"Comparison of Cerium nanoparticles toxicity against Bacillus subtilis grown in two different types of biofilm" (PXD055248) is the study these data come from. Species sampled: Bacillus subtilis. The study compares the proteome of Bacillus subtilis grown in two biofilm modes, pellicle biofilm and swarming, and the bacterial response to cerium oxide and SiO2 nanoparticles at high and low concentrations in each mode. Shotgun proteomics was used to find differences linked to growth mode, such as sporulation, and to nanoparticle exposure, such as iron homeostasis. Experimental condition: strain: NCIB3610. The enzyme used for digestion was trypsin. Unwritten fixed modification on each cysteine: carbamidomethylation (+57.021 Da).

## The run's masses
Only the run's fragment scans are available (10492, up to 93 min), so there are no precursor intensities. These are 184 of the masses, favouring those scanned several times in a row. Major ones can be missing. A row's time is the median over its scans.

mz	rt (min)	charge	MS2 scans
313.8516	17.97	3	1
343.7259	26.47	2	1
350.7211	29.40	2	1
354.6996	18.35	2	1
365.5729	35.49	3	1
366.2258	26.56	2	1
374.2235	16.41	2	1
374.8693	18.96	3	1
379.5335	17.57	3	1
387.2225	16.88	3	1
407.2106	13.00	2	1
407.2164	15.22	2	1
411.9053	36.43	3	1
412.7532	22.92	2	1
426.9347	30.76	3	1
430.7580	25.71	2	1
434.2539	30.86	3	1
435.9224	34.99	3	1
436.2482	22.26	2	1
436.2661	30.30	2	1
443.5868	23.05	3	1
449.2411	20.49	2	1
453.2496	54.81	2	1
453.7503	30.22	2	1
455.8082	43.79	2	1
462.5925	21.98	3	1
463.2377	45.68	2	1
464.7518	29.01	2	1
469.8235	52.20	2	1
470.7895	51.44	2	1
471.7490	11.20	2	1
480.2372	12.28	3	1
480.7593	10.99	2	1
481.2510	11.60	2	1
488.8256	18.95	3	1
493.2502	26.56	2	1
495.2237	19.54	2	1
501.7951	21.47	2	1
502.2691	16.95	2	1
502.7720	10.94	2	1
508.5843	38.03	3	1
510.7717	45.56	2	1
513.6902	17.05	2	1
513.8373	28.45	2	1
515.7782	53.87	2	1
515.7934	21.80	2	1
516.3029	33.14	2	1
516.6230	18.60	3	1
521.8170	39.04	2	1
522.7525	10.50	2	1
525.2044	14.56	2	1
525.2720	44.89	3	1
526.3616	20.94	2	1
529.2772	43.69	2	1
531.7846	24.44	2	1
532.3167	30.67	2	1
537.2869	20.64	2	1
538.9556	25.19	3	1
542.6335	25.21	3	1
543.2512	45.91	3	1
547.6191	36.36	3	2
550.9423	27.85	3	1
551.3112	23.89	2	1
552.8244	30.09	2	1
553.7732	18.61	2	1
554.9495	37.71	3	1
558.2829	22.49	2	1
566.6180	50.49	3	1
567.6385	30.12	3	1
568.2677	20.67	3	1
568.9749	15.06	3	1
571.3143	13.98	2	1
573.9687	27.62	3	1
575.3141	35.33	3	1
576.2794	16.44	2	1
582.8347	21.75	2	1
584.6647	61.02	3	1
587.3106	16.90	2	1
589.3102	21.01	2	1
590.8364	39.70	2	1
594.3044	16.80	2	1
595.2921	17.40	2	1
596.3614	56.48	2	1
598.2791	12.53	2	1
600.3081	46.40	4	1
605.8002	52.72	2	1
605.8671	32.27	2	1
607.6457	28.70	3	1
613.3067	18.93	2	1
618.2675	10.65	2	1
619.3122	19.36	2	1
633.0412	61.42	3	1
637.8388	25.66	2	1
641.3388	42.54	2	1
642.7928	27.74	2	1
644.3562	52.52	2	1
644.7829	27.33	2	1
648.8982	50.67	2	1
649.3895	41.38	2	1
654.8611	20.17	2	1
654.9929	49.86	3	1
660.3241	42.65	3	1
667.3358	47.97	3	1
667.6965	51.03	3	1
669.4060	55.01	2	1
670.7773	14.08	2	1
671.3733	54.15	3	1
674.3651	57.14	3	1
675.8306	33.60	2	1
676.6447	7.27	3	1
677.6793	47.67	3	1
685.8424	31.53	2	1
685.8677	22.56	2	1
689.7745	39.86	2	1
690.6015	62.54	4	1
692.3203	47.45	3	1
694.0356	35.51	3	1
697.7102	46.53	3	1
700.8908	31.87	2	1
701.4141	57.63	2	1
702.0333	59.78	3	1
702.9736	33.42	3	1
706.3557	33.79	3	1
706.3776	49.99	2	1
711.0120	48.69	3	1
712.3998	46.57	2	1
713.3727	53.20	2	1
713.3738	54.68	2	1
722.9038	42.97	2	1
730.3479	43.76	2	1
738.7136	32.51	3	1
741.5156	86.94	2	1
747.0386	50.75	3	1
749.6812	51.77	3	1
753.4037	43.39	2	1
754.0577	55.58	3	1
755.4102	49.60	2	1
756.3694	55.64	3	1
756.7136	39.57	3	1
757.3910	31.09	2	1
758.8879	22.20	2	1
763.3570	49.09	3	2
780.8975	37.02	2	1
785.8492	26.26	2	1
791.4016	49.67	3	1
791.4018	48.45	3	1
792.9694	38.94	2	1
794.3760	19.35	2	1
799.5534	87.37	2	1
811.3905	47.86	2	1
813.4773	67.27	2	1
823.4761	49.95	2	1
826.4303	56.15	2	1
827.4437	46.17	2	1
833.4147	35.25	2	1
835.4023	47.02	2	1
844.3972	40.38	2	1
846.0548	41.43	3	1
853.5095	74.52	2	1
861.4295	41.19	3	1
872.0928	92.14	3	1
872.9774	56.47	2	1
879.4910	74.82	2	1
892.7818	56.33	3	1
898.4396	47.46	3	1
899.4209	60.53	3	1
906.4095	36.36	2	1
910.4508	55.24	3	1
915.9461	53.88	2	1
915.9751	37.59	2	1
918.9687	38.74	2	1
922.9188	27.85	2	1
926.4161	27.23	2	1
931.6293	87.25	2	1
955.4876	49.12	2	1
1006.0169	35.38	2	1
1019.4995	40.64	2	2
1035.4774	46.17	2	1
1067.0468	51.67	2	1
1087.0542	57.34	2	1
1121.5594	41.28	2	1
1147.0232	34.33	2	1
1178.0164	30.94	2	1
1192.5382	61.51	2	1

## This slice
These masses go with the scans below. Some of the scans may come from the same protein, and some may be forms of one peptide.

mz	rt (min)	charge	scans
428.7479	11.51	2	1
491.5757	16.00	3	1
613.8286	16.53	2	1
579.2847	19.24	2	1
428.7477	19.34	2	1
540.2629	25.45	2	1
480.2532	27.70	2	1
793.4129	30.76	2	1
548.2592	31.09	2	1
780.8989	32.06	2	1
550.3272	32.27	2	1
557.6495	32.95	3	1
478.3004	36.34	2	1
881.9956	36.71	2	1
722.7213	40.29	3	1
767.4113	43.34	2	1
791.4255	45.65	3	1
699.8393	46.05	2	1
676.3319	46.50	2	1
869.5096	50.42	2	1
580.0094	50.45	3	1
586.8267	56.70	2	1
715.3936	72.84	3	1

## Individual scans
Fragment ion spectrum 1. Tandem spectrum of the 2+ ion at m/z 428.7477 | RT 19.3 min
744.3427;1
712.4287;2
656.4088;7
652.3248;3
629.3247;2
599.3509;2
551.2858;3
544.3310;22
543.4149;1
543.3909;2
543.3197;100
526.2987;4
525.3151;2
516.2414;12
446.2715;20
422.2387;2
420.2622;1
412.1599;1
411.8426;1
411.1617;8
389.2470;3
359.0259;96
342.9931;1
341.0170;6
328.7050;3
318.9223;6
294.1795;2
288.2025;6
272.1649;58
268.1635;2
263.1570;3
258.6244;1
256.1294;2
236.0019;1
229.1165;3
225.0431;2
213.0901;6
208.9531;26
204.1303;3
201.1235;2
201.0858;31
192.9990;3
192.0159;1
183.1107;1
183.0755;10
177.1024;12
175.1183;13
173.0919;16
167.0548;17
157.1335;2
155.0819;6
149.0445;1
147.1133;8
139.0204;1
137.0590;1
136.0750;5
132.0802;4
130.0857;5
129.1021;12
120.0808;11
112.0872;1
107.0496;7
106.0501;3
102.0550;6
Best hit: EALPGTIR
Posterior probability: 0.99
From: Nucleoside diphosphate kinase (ndk, P31103)
Fragment assignments:
y1 175.1183
y2 288.2025
y3 389.2470
y4 446.2715
y5 543.3197
y5²⁺ 272.1649
y6 656.4088
y6²⁺ 328.7050
b2 201.0858
y5-H2O 525.3151
y5-NH3 526.2987
y5-H2O²⁺ 263.1570
b2-H2O 183.0755
b6-H2O 551.2858
a1 102.0550
a2 173.0919
PG internal 155.0819
PGT internal 256.1294
LPG internal 268.1635
imm R-NH3 112.0872

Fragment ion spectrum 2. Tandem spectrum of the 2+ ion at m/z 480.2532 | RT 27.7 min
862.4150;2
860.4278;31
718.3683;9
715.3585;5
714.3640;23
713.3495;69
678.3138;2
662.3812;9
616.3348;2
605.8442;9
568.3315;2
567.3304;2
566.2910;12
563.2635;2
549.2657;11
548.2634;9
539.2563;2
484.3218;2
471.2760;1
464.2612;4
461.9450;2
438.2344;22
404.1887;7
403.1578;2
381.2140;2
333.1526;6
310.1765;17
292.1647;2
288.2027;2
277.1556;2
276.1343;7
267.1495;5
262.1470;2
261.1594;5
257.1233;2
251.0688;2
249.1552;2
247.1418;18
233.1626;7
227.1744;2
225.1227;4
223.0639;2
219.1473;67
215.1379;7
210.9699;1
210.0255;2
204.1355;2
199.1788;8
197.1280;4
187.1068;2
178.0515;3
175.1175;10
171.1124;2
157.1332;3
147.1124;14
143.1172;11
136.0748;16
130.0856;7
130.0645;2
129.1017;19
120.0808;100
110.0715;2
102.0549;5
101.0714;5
Best hit: VFFQGAYK
Posterior probability: 0.99
From: Menaquinol:cytochrome c reductase cytochrome b subunit (qcrB, P46912)
Fragment assignments:
y1 147.1124
y2 310.1765
y3 381.2140
y4 438.2344
y5 566.2910
y6 713.3495
y7 860.4278
b2 247.1418
y1-H2O 129.1017
y1-NH3 130.0856
y2-H2O 292.1647
y5-NH3 549.2657
a2 219.1473
QGA internal 257.1233
FQ internal 276.1343
FQG internal 333.1526
FQGA internal 404.1887
imm Q 101.0714
imm F 120.0808
imm Y 136.0748

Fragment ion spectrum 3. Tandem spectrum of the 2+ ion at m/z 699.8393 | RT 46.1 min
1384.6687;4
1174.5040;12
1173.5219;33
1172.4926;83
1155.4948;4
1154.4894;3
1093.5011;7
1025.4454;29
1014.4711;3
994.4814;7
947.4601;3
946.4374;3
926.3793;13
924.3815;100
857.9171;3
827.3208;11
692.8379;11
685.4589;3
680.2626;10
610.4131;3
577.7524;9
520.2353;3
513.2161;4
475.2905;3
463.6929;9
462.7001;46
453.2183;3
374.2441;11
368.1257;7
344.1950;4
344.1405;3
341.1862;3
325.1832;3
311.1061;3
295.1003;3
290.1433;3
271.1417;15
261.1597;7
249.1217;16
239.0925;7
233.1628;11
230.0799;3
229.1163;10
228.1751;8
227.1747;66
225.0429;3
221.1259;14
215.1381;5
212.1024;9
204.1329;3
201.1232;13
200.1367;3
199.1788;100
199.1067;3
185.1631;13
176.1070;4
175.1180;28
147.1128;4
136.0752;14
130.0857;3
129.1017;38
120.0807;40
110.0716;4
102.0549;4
Best hit: IIFTPFCTEDR
Posterior probability: 0.99
From: Probable hydrolase YhcX (yhcX, P54608)
Fragment assignments:
y1 175.1180
y2 290.1433
y4 520.2353
y5 680.2626
y6 827.3208
y7 924.3815
y7²⁺ 462.7001
y8 1025.4454
y8²⁺ 513.2161
y9 1172.4926
b2 227.1747
b3 374.2441
b4 475.2905
y9-H2O 1154.4894
y9-NH3 1155.4948
y9-H2O²⁺ 577.7524
a2 199.1788
TP internal 199.1067
FT-CO internal 221.1259
IF-CO internal 233.1628
FT internal 249.1217
IF internal 261.1597
imm E 102.0549
imm F 120.0807

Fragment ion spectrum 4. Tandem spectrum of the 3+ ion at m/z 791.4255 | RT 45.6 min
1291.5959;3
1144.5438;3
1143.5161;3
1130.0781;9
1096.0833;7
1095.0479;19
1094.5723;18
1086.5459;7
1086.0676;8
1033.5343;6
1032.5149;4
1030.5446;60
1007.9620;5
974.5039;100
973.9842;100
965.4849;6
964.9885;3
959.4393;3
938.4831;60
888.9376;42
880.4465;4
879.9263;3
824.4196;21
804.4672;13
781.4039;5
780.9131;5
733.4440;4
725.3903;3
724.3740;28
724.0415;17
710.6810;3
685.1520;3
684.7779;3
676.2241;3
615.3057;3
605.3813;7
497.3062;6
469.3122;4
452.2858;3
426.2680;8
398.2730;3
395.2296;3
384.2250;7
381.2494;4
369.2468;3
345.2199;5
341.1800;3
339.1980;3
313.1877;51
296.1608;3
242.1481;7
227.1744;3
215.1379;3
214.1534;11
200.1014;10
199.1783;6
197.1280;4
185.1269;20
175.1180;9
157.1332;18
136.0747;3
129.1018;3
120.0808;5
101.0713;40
Best hit: LAQLAVESIREEGGDAQFIAVR
Posterior probability: 0.99
From: NH(3)-dependent NAD(+) synthetase (nadE, P08164)
Fragment assignments:
y1 175.1180
y3 345.2199
y5 605.3813
y6 733.4440
y7 804.4672
y10 1033.5343
y12 1291.5959
y13²⁺ 724.3740
y14²⁺ 780.9131
y15²⁺ 824.4196
y16²⁺ 888.9376
y17²⁺ 938.4831
y18²⁺ 973.9842
y19²⁺ 1030.5446
y20²⁺ 1094.5723
y21²⁺ 1130.0781
b2 185.1269
b3 313.1877
b4 426.2680
b5 497.3062
y16-H2O²⁺ 879.9263
y16-NH3²⁺ 880.4465
y18-H2O²⁺ 964.9885
y18-NH3²⁺ 965.4849
y20-NH3²⁺ 1086.0676
b3-NH3 296.1608
a2 157.1332
a4 398.2730
a5 469.3122
AQ internal 200.1014
QL-CO internal 214.1534
QL internal 242.1481
AQLA internal 384.2250
imm Q 101.0713
imm F 120.0808

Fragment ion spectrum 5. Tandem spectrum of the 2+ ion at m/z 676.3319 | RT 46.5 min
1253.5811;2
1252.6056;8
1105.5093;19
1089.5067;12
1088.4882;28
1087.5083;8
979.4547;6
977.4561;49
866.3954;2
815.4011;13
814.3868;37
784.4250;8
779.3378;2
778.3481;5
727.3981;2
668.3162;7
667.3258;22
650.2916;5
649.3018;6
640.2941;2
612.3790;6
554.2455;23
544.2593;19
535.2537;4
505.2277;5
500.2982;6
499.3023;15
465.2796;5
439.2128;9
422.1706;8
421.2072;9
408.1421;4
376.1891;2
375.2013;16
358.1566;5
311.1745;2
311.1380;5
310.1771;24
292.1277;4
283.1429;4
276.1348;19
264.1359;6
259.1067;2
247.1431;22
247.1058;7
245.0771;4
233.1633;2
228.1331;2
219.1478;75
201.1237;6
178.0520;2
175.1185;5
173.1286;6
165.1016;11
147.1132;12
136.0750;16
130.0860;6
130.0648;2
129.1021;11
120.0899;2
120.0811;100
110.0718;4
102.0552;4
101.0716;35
Best hit: VFQYFLDEYK
Posterior probability: 0.99
From: tRNA-specific 2-thiouridylase MnmA (mnmA, O35020)
Fragment assignments:
y1 147.1132
y2 310.1771
y3 439.2128
y4 554.2455
y5 667.3258
y6 814.3868
y7 977.4561
y8 1105.5093
y9 1252.6056
b2 247.1431
b3 375.2013
y1-H2O 129.1021
y1-NH3 130.0860
y3-H2O 421.2072
y5-NH3 650.2916
y8-H2O 1087.5083
y8-NH3 1088.4882
y8-H2O²⁺ 544.2593
b5-NH3 668.3162
a2 219.1478
DE internal 245.0771
FQ internal 276.1348
YF-CO internal 283.1429
QY internal 292.1277
YF internal 311.1380
LDE internal 358.1566
FLDE internal 505.2277
imm Q 101.0716
imm E 102.0552
imm F 120.0811
imm Y 136.0750

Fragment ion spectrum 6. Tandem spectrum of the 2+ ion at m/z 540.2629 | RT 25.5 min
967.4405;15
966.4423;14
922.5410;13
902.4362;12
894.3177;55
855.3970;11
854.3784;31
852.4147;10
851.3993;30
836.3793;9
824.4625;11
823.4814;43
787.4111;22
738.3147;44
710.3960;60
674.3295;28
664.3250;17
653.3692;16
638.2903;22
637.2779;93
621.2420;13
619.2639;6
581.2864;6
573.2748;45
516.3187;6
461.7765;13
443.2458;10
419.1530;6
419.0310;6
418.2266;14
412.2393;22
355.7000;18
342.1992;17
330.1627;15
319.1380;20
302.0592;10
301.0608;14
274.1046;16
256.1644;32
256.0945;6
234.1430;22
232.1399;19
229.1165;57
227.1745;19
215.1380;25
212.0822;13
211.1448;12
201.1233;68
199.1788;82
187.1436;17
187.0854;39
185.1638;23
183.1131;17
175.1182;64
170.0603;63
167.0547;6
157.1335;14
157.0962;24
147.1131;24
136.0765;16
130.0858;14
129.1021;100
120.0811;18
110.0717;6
Best hit: LDITPM(ox)W(diox)R
Posterior probability: 0.85
From: Menaquinol:cytochrome c reductase cytochrome b subunit (qcrB, P46912)
Fragment assignments:
y1 175.1182
y4 637.2779
y4²⁺ 319.1380
y5 738.3147
y6 851.3993
y7 966.4423
b2 229.1165
b3 342.1992
b4 443.2458
y4-CH4SO 573.2748
y4-H2O 619.2639
a2 201.1233
DIT internal 330.1627
y7 M+1 967.4405

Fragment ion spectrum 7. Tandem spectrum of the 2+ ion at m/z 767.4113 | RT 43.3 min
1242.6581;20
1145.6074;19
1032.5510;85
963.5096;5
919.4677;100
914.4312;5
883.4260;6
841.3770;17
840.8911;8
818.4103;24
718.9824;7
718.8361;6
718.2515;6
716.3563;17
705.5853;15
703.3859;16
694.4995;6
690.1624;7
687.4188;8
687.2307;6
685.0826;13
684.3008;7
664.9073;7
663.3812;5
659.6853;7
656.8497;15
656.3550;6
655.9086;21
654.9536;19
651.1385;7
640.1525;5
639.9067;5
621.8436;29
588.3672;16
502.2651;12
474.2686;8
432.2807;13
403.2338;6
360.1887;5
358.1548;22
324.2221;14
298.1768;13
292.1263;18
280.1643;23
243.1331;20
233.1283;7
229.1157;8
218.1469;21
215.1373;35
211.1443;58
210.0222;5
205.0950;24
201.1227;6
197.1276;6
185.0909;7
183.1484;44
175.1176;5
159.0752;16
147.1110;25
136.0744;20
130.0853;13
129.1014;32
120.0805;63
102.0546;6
Best hit: unassigned

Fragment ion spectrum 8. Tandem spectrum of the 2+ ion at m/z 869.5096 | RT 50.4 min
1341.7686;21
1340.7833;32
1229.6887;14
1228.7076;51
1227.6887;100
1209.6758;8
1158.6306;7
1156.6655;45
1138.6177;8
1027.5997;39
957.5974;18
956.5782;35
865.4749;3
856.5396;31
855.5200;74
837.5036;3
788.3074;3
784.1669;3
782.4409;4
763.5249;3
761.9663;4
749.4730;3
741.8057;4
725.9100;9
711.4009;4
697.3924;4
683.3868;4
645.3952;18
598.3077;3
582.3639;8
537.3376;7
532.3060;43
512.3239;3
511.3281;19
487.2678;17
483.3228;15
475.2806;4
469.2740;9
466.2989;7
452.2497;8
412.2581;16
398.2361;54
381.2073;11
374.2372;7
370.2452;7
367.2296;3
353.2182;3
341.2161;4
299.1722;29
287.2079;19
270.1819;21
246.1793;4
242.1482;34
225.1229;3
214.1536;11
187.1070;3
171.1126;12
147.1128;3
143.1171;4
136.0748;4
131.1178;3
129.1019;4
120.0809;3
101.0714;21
Best hit: VGLQIAEATPLIGTQVK
Posterior probability: 0.99
From: Menaquinol:cytochrome c reductase cytochrome b subunit (qcrB, P46912)
Fragment assignments:
y1 147.1128
y2 246.1793
y3 374.2372
y4 475.2806
y5 532.3060
y6 645.3952
y8 855.5200
y9 956.5782
y10 1027.5997
y11 1156.6655
y12 1227.6887
y13 1340.7833
b3 270.1819
b4 398.2361
b5 511.3281
b6 582.3639
b7 711.4009
b8 782.4409
y8-H2O 837.5036
y12-H2O 1209.6758
y14-H2O²⁺ 725.9100
b4-NH3 381.2073
b9-H2O 865.4749
a2 129.1019
a4 370.2452
GL-CO internal 143.1171
GL internal 171.1126
LQ-CO internal 214.1536
LQ internal 242.1482
GLQ internal 299.1722
GLQI internal 412.2581
imm Q 101.0714

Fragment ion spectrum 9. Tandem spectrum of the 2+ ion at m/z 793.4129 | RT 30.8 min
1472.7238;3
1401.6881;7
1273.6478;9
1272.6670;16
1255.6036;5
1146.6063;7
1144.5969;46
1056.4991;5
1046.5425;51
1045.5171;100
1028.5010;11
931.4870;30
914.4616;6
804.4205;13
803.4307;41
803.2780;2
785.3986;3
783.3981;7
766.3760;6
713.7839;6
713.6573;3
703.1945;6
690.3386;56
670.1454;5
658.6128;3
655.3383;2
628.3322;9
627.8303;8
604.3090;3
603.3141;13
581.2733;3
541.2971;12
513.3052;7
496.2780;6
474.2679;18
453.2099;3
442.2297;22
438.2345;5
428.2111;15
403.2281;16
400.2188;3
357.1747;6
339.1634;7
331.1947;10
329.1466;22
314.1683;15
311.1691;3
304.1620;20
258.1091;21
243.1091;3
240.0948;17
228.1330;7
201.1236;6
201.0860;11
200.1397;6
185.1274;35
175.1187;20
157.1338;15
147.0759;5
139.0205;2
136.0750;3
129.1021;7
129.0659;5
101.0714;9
Best hit: unassigned

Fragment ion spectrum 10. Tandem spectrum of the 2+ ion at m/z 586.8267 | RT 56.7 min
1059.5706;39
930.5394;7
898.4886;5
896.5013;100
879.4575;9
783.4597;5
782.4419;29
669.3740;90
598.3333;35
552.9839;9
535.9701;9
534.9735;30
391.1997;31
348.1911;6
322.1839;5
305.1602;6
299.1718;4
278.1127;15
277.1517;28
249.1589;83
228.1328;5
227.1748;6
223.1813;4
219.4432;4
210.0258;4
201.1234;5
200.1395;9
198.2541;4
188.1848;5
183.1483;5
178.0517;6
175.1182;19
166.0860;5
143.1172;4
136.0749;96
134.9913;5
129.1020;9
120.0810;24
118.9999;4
Best hit: IYNIAYLFR
Posterior probability: 0.99
From: Probable hydrolase YhcX (yhcX, P54608)
Fragment assignments:
y1 175.1182
y2 322.1839
y4 598.3333
y5 669.3740
y6 782.4419
y7 896.5013
y8 1059.5706
b2 277.1517
b3 391.1997
y2-NH3 305.1602
y7-NH3 879.4575
a2 249.1589
NI-CO internal 200.1395
NI internal 228.1328
YN internal 278.1127
NIA internal 299.1718
IAY internal 348.1911
imm F 120.0810
imm Y 136.0749

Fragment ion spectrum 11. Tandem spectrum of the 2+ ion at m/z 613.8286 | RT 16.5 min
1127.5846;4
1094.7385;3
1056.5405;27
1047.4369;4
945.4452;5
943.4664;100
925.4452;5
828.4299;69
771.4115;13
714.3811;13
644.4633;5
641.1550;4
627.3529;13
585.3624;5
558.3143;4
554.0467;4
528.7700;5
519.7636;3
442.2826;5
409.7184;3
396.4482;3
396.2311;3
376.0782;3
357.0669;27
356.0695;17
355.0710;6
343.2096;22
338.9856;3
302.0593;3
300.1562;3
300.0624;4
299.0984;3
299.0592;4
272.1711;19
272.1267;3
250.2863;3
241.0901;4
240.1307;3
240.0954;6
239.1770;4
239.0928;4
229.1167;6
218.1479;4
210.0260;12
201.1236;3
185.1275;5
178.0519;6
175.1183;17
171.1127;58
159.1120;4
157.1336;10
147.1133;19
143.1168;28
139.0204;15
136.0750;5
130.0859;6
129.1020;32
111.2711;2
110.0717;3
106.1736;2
Best hit: not identified

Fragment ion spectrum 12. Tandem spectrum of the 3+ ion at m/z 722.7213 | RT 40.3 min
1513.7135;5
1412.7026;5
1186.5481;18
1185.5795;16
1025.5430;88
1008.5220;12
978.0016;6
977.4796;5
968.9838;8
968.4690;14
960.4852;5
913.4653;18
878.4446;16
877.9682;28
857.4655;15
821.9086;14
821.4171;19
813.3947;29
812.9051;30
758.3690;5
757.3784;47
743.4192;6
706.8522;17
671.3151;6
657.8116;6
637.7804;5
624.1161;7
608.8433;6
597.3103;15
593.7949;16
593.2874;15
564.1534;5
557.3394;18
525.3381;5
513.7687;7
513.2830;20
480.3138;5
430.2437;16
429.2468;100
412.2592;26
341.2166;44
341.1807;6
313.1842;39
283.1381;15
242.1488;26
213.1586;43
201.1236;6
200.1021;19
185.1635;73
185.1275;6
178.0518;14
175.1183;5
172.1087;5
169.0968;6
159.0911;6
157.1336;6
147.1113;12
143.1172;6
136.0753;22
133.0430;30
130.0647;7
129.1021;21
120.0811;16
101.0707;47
Best hit: VLQALQTGGLCPANWKPGQK
Posterior probability: 0.99
From: Putative peroxiredoxin YkuU (ykuU, O34564)
Fragment assignments:
y1 147.1113
y4 429.2468
y5 557.3394
y6 743.4192
y7 857.4655
y9 1025.5430
y9²⁺ 513.2830
y10 1185.5795
y10²⁺ 593.2874
y13 1412.7026
y13²⁺ 706.8522
y14²⁺ 757.3784
y15²⁺ 821.4171
y16²⁺ 877.9682
y17²⁺ 913.4653
b2 213.1586
b3 341.2166
b4 412.2592
b5 525.3381
y1-H2O 129.1021
y9-NH3 1008.5220
y15-NH3²⁺ 812.9051
y18-NH3²⁺ 968.9838
a2 185.1635
AL-CO internal 157.1336
PA internal 169.0968
QA-CO internal 172.1087
AL internal 185.1275
QA internal 200.1021
LQ internal 242.1488
PAN internal 283.1381
LQA internal 313.1842
PANWK internal 597.3103
imm Q 101.0707
imm C(cam) 133.0430
imm W 159.0911

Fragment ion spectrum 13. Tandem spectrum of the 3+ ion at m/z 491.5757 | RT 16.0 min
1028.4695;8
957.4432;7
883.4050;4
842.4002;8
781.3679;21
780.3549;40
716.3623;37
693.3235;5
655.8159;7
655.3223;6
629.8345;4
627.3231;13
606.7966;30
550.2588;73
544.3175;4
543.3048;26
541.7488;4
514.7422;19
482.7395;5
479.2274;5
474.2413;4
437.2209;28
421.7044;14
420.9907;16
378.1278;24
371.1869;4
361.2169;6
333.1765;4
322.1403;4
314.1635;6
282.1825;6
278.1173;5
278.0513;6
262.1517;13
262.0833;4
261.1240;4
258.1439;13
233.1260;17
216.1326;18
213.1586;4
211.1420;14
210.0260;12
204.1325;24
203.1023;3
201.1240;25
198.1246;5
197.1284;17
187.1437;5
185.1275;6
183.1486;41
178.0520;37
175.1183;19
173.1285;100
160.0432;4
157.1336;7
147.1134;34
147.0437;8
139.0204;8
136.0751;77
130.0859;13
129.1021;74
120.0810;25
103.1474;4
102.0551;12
Best hit: YPLAADTNHEVSR
Posterior probability: 0.99
From: Putative peroxiredoxin YkuU (ykuU, O34564)
Fragment assignments:
y1 175.1183
y2 262.1517
y3 361.2169
y5 627.3231
y5²⁺ 314.1635
y6²⁺ 371.1869
y7 842.4002
y7²⁺ 421.7044
y8 957.4432
y8²⁺ 479.2274
y9 1028.4695
y9²⁺ 514.7422
y10²⁺ 550.2588
y11²⁺ 606.7966
y12²⁺ 655.3223
y12³⁺ 437.2209
b2 261.1240
y10-NH3²⁺ 541.7488
a2 233.1260
PLA internal 282.1825
imm E 102.0551
imm Y 136.0751

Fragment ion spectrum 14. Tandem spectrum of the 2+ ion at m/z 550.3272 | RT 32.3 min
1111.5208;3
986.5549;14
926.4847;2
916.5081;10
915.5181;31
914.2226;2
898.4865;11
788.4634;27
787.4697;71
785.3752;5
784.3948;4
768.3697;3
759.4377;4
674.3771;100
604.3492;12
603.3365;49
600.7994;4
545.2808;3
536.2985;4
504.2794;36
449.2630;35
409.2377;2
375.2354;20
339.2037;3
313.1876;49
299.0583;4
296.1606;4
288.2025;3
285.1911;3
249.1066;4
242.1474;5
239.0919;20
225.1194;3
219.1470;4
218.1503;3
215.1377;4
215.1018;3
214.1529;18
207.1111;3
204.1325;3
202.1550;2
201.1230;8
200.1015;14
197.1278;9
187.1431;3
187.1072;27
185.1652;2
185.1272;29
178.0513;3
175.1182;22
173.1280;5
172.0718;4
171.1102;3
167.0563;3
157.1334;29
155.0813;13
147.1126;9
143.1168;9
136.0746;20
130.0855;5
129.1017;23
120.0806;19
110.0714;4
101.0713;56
Compared with scan 4, this peptide measures about 1272.61 Da lighter. Recurring here: scan 4's b2, b3 and y1.
Best hit: LAQLAVESIR
Posterior probability: 0.99
From: NH(3)-dependent NAD(+) synthetase (nadE, P08164)
Fragment assignments:
y1 175.1182
y2 288.2025
y3 375.2354
y4 504.2794
y5 603.3365
y6 674.3771
y7 787.4697
y8 915.5181
y9 986.5549
b2 185.1272
b3 313.1876
y8-NH3 898.4865
y8-H2O²⁺ 449.2630
b3-NH3 296.1606
b4-NH3 409.2377
a2 157.1334
a3 285.1911
AV-CO internal 143.1168
AV internal 171.1102
SI-CO internal 173.1280
AQ internal 200.1015
SI internal 201.1230
QL-CO internal 214.1529
QL internal 242.1474
imm Q 101.0713

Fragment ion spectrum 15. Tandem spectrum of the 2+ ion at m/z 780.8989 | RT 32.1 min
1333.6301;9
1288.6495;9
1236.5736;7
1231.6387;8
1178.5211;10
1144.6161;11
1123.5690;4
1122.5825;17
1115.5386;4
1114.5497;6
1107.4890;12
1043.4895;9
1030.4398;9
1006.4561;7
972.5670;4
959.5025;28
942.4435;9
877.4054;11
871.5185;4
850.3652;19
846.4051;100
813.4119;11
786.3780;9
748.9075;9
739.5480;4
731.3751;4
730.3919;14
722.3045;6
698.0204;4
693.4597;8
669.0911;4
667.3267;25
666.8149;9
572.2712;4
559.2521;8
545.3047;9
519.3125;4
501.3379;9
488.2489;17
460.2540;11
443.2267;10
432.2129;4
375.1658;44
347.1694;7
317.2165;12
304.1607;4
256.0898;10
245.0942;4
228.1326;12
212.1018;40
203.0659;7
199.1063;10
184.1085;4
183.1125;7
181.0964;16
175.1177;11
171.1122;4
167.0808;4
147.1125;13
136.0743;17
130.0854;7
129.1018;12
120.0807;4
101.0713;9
Best hit: INPNYLPDDTASIK
Posterior probability: 0.90
From: Probable hydrolase YhcX (yhcX, P54608)
Fragment assignments:
y1 147.1125
y5 519.3125
y8 846.4051
y9 959.5025
y10 1122.5825
y12²⁺ 667.3267
b2 228.1326
y1-H2O 129.1018
y1-NH3 130.0854
PNY internal 375.1658
PNYL internal 488.2489
imm Y 136.0743

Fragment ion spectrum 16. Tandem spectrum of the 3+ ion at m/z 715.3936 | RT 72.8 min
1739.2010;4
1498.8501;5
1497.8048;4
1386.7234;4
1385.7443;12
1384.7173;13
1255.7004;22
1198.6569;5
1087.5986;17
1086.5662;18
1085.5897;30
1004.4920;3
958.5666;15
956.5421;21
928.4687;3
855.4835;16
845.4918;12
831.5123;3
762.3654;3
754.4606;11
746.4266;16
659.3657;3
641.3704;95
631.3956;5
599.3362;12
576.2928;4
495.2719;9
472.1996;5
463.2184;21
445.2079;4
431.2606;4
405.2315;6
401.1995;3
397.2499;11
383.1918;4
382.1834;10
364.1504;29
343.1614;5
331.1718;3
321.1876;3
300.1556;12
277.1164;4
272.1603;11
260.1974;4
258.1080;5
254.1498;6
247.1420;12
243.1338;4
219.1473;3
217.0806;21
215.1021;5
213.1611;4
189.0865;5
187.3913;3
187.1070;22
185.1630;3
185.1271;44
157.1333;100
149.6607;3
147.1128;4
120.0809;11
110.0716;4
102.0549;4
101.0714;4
Best hit: ALSEFVIEGIETTIPFHLK
Posterior probability: 0.99
From: Biotin carboxylase 1 (accC1, P49787)
Fragment assignments:
y1 147.1128
y2 260.1974
y3 397.2499
y5 641.3704
y5²⁺ 321.1876
y6 754.4606
y8 956.5421
y9 1085.5897
y10 1198.6569
y11 1255.7004
y12 1384.7173
y13 1497.8048
b2 185.1271
b3 272.1603
b4 401.1995
b3-H2O 254.1498
b4-H2O 383.1918
b9-H2O 928.4687
a2 157.1333
SE-CO internal 189.0865
SE internal 217.0806
FV-CO internal 219.1473
IE internal 243.1338
FV internal 247.1420
EF internal 277.1164
IEG internal 300.1556
PFH internal 382.1834
SEFV internal 463.2184
imm E 102.0549
imm H 110.0716
imm F 120.0809

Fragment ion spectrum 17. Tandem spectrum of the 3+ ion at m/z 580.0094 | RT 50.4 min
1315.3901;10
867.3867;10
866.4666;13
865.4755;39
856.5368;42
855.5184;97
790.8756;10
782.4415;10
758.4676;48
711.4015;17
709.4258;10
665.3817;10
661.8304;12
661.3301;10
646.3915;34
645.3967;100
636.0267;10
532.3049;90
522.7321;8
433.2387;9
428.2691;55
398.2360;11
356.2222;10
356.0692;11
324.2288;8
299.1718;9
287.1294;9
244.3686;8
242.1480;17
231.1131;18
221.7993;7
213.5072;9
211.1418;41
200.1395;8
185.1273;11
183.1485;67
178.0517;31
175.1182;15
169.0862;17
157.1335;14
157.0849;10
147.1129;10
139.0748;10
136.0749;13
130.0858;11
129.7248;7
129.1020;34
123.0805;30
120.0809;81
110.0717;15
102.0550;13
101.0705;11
The same neutral mass as scan 8, at another charge and at about the same time. Recurring here: that scan's b4, b7, b8, y1, y5, y6 and y8.
Best hit: VGLQIAEATPLIGTQVK
Posterior probability: 0.99
From: Menaquinol:cytochrome c reductase cytochrome b subunit (qcrB, P46912)
Fragment assignments:
y1 147.1129
y5 532.3049
y6 645.3967
y7 758.4676
y8 855.5184
y8²⁺ 428.2691
b4 398.2360
b7 711.4015
b8 782.4415
y1-NH3 130.0858
b9-H2O 865.4755
b9-NH3 866.4666
a2 129.1020
IA-CO internal 157.1335
PL-CO internal 183.1485
IA internal 185.1273
PL internal 211.1418
LQ internal 242.1480
GLQ internal 299.1718
PLI internal 324.2288
imm Q 101.0705
imm E 102.0550

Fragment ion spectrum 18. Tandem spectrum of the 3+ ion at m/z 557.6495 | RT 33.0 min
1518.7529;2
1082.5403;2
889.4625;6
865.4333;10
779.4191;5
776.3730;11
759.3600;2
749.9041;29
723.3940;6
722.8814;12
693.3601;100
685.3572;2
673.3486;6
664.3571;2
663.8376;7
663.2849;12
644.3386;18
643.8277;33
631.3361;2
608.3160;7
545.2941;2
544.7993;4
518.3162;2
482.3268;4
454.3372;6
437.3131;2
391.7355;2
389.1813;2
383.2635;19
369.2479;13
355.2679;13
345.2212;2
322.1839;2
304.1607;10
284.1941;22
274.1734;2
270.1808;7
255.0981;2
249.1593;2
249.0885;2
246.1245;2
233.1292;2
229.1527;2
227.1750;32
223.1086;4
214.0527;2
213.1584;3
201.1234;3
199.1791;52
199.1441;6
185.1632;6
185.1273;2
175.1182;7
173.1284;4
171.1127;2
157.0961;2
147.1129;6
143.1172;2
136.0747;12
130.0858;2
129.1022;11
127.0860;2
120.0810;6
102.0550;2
Best hit: no reliable match

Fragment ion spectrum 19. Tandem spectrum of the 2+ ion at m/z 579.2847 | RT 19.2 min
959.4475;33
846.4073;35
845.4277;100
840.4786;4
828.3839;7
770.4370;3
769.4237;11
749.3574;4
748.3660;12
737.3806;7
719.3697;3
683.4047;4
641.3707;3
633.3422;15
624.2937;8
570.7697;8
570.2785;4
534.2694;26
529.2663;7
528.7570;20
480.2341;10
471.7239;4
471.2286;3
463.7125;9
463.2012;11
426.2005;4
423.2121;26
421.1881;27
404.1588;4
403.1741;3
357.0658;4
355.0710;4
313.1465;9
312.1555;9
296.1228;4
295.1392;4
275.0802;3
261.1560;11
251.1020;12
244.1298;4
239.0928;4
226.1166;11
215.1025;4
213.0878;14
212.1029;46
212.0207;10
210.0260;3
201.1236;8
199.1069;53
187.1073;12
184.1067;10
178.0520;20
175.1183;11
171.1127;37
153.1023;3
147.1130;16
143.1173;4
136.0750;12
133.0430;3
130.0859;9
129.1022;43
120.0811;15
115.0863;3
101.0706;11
Best hit: TPNPDVLCNK
Posterior probability: 0.99
From: tRNA-specific 2-thiouridylase MnmA (mnmA, O35020)
Fragment assignments:
y1 147.1130
y2 261.1560
y3 421.1881
y4 534.2694
y5 633.3422
y6 748.3660
y7 845.4277
y7²⁺ 423.2121
y8 959.4475
y8²⁺ 480.2341
y9²⁺ 528.7570
b2 199.1069
b3 313.1465
b6 624.2937
b7 737.3806
y1-H2O 129.1022
y1-NH3 130.0859
y2-NH3 244.1298
y3-H2O 403.1741
y3-NH3 404.1588
y7-NH3 828.3839
y8-H2O²⁺ 471.2286
y8-NH3²⁺ 471.7239
b3-H2O 295.1392
b3-NH3 296.1228
b7-H2O 719.3697
a2 171.1127
p-H2O²⁺ 570.2785
p-NH3²⁺ 570.7697
PN-CO internal 184.1067
DV-CO internal 187.1073
PN internal 212.1029
PD internal 213.0878
DV internal 215.1025
CN internal 275.0802
PDV internal 312.1555
NPDV internal 426.2005
imm C(cam) 133.0430

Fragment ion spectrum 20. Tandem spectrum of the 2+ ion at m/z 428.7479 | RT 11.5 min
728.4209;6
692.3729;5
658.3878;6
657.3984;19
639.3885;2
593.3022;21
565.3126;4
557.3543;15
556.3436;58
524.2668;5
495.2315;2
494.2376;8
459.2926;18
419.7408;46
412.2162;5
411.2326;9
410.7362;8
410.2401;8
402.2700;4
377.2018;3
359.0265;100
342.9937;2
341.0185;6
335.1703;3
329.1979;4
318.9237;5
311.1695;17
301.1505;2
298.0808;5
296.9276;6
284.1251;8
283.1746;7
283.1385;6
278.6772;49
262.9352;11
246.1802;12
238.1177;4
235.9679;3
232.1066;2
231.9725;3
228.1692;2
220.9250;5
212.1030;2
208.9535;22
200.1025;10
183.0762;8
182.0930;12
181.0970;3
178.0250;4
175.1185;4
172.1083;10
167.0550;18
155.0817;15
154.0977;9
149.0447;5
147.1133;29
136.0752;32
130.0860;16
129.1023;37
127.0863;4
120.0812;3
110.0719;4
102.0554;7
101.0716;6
Best hit: QATPGGVVK
Posterior probability: 0.99
From: Large ribosomal subunit protein uL14 (rplN, P12875)
Fragment assignments:
y1 147.1133
y2 246.1802
y4 402.2700
y5 459.2926
y6 556.3436
y6²⁺ 278.6772
y7 657.3984
y7²⁺ 329.1979
y8 728.4209
b2 200.1025
b3 301.1505
y1-H2O 129.1023
y1-NH3 130.0860
y2-H2O 228.1692
y7-H2O 639.3885
b2-H2O 182.0930
b2-NH3 183.0762
b3-H2O 283.1385
b3-NH3 284.1251
b6-H2O 494.2376
b7-H2O 593.3022
b8-H2O 692.3729
a1 101.0716
a2 172.1083
p-H2O²⁺ 419.7408
PG-CO internal 127.0863
PG internal 155.0817
PGG internal 212.1030
PGGV internal 311.1695
PGGVV internal 410.2401

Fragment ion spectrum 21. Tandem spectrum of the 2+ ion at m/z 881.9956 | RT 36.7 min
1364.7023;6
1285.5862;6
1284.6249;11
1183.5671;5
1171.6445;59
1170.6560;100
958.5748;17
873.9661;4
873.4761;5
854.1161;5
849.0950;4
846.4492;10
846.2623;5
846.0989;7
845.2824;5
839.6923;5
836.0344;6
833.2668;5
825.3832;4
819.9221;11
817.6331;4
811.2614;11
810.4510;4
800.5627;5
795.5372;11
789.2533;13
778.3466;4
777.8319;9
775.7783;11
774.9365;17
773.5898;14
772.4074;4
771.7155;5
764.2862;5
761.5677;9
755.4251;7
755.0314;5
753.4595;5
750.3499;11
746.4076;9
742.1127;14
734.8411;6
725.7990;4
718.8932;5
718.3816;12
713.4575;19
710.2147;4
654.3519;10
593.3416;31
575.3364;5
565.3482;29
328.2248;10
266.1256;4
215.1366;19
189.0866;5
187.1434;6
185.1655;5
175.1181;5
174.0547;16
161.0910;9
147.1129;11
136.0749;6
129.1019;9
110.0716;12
Best hit: TLLAGHPDIVGAQTLTR
Posterior probability: 0.99
From: Menaquinol:cytochrome c reductase cytochrome b subunit (qcrB, P46912)
Fragment assignments:
y1 175.1181
y7 746.4076
y9 958.5748
y11 1170.6560
y12²⁺ 654.3519
y13 1364.7023
y14²⁺ 718.3816
y15²⁺ 774.9365
b2 215.1366
b3 328.2248
b6 593.3416
b6-H2O 575.3364
a2 187.1434
p-NH3²⁺ 873.4761
AGH internal 266.1256
imm H 110.0716

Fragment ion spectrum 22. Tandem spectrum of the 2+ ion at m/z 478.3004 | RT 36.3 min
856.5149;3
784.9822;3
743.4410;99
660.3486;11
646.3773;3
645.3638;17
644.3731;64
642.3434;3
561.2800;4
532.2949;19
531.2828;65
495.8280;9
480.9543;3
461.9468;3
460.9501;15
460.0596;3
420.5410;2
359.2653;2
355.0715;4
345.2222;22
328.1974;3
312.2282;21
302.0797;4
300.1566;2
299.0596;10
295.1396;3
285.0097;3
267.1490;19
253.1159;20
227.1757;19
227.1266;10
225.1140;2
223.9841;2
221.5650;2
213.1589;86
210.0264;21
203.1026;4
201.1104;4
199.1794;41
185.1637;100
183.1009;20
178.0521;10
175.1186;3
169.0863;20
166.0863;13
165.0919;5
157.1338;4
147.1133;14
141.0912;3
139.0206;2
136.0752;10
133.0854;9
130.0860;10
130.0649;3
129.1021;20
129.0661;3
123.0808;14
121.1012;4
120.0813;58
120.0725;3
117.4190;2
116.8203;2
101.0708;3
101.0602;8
Best hit: no peptide assigned

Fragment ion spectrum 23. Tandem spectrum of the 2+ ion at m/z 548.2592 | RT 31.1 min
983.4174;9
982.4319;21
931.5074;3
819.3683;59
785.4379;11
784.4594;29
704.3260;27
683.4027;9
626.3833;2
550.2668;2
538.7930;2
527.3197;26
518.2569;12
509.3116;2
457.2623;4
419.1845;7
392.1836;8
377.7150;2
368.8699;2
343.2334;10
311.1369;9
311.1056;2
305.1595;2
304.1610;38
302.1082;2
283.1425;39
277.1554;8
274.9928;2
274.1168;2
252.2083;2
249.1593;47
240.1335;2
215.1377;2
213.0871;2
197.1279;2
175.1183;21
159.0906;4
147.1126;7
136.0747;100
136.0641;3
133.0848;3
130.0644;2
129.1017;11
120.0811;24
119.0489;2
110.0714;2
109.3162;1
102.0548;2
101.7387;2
Best hit: IYDWVDER
Posterior probability: 0.99
From: Menaquinol:cytochrome c reductase cytochrome b subunit (qcrB, P46912)
Fragment assignments:
y1 175.1183
y2 304.1610
y3 419.1845
y4 518.2569
y5 704.3260
y6 819.3683
y7 982.4319
b2 277.1554
b3 392.1836
a2 249.1593
imm E 102.0548
imm Y 136.0747
imm W 159.0906
Likely co-fragmented peptide: YFTGVPSPVK, charge 2, m/z 547.80; its peaks: y1 147.1126, b2 311.1369, y3 343.2334, y5 527.3197, y6 626.3833, y8 784.4594

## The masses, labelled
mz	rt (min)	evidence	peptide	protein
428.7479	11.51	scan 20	QATPGGVVK	rplN
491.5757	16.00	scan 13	YPLAADTNHEVSR	ykuU
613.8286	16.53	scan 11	no label	-
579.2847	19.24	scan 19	TPNPDVLCNK	mnmA
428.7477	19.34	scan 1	EALPGTIR	ndk
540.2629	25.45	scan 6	LDITPM(ox)W(diox)R	qcrB
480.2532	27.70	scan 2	VFFQGAYK	qcrB
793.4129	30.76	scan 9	no label	-
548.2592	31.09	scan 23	IYDWVDER	qcrB
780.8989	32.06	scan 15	INPNYLPDDTASIK	yhcX
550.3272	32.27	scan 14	LAQLAVESIR	nadE
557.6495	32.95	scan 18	no label	-
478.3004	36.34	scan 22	no label	-
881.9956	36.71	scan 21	TLLAGHPDIVGAQTLTR	qcrB
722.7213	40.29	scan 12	VLQALQTGGLCPANWKPGQK	ykuU
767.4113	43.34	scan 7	no label	-
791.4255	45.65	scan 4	LAQLAVESIREEGGDAQFIAVR	nadE
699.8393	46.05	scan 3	IIFTPFCTEDR	yhcX
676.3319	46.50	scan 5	VFQYFLDEYK	mnmA
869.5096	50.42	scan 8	VGLQIAEATPLIGTQVK	qcrB
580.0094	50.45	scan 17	VGLQIAEATPLIGTQVK	qcrB
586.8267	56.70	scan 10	IYNIAYLFR	yhcX
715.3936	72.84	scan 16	ALSEFVIEGIETTIPFHLK	accC1

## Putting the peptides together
- Scans 2, 6, 8, 17, 21 and 23: 5 peptides of Menaquinol:cytochrome c reductase cytochrome b subunit (qcrB, P46912). These scans cover residues 5-20, 112-119 and 158-191 of its 224 residues.
- Scans 3, 10 and 15: 3 peptides of Probable hydrolase YhcX (yhcX, P54608). These scans cover residues 189-202, 327-335 and 398-408 of its 513 residues.
- Scans 4 and 14: 2 peptides of NH(3)-dependent NAD(+) synthetase (nadE, P08164). These scans cover residues 58-79 of its 272 residues.
- Scans 5 and 19: 2 peptides of tRNA-specific 2-thiouridylase MnmA (mnmA, O35020). These scans cover residues 84-93 and 97-106 of its 371 residues.
- Scans 12 and 13: 2 peptides of Putative peroxiredoxin YkuU (ykuU, O34564). These scans cover residues 102-114 and 159-178 of its 180 residues.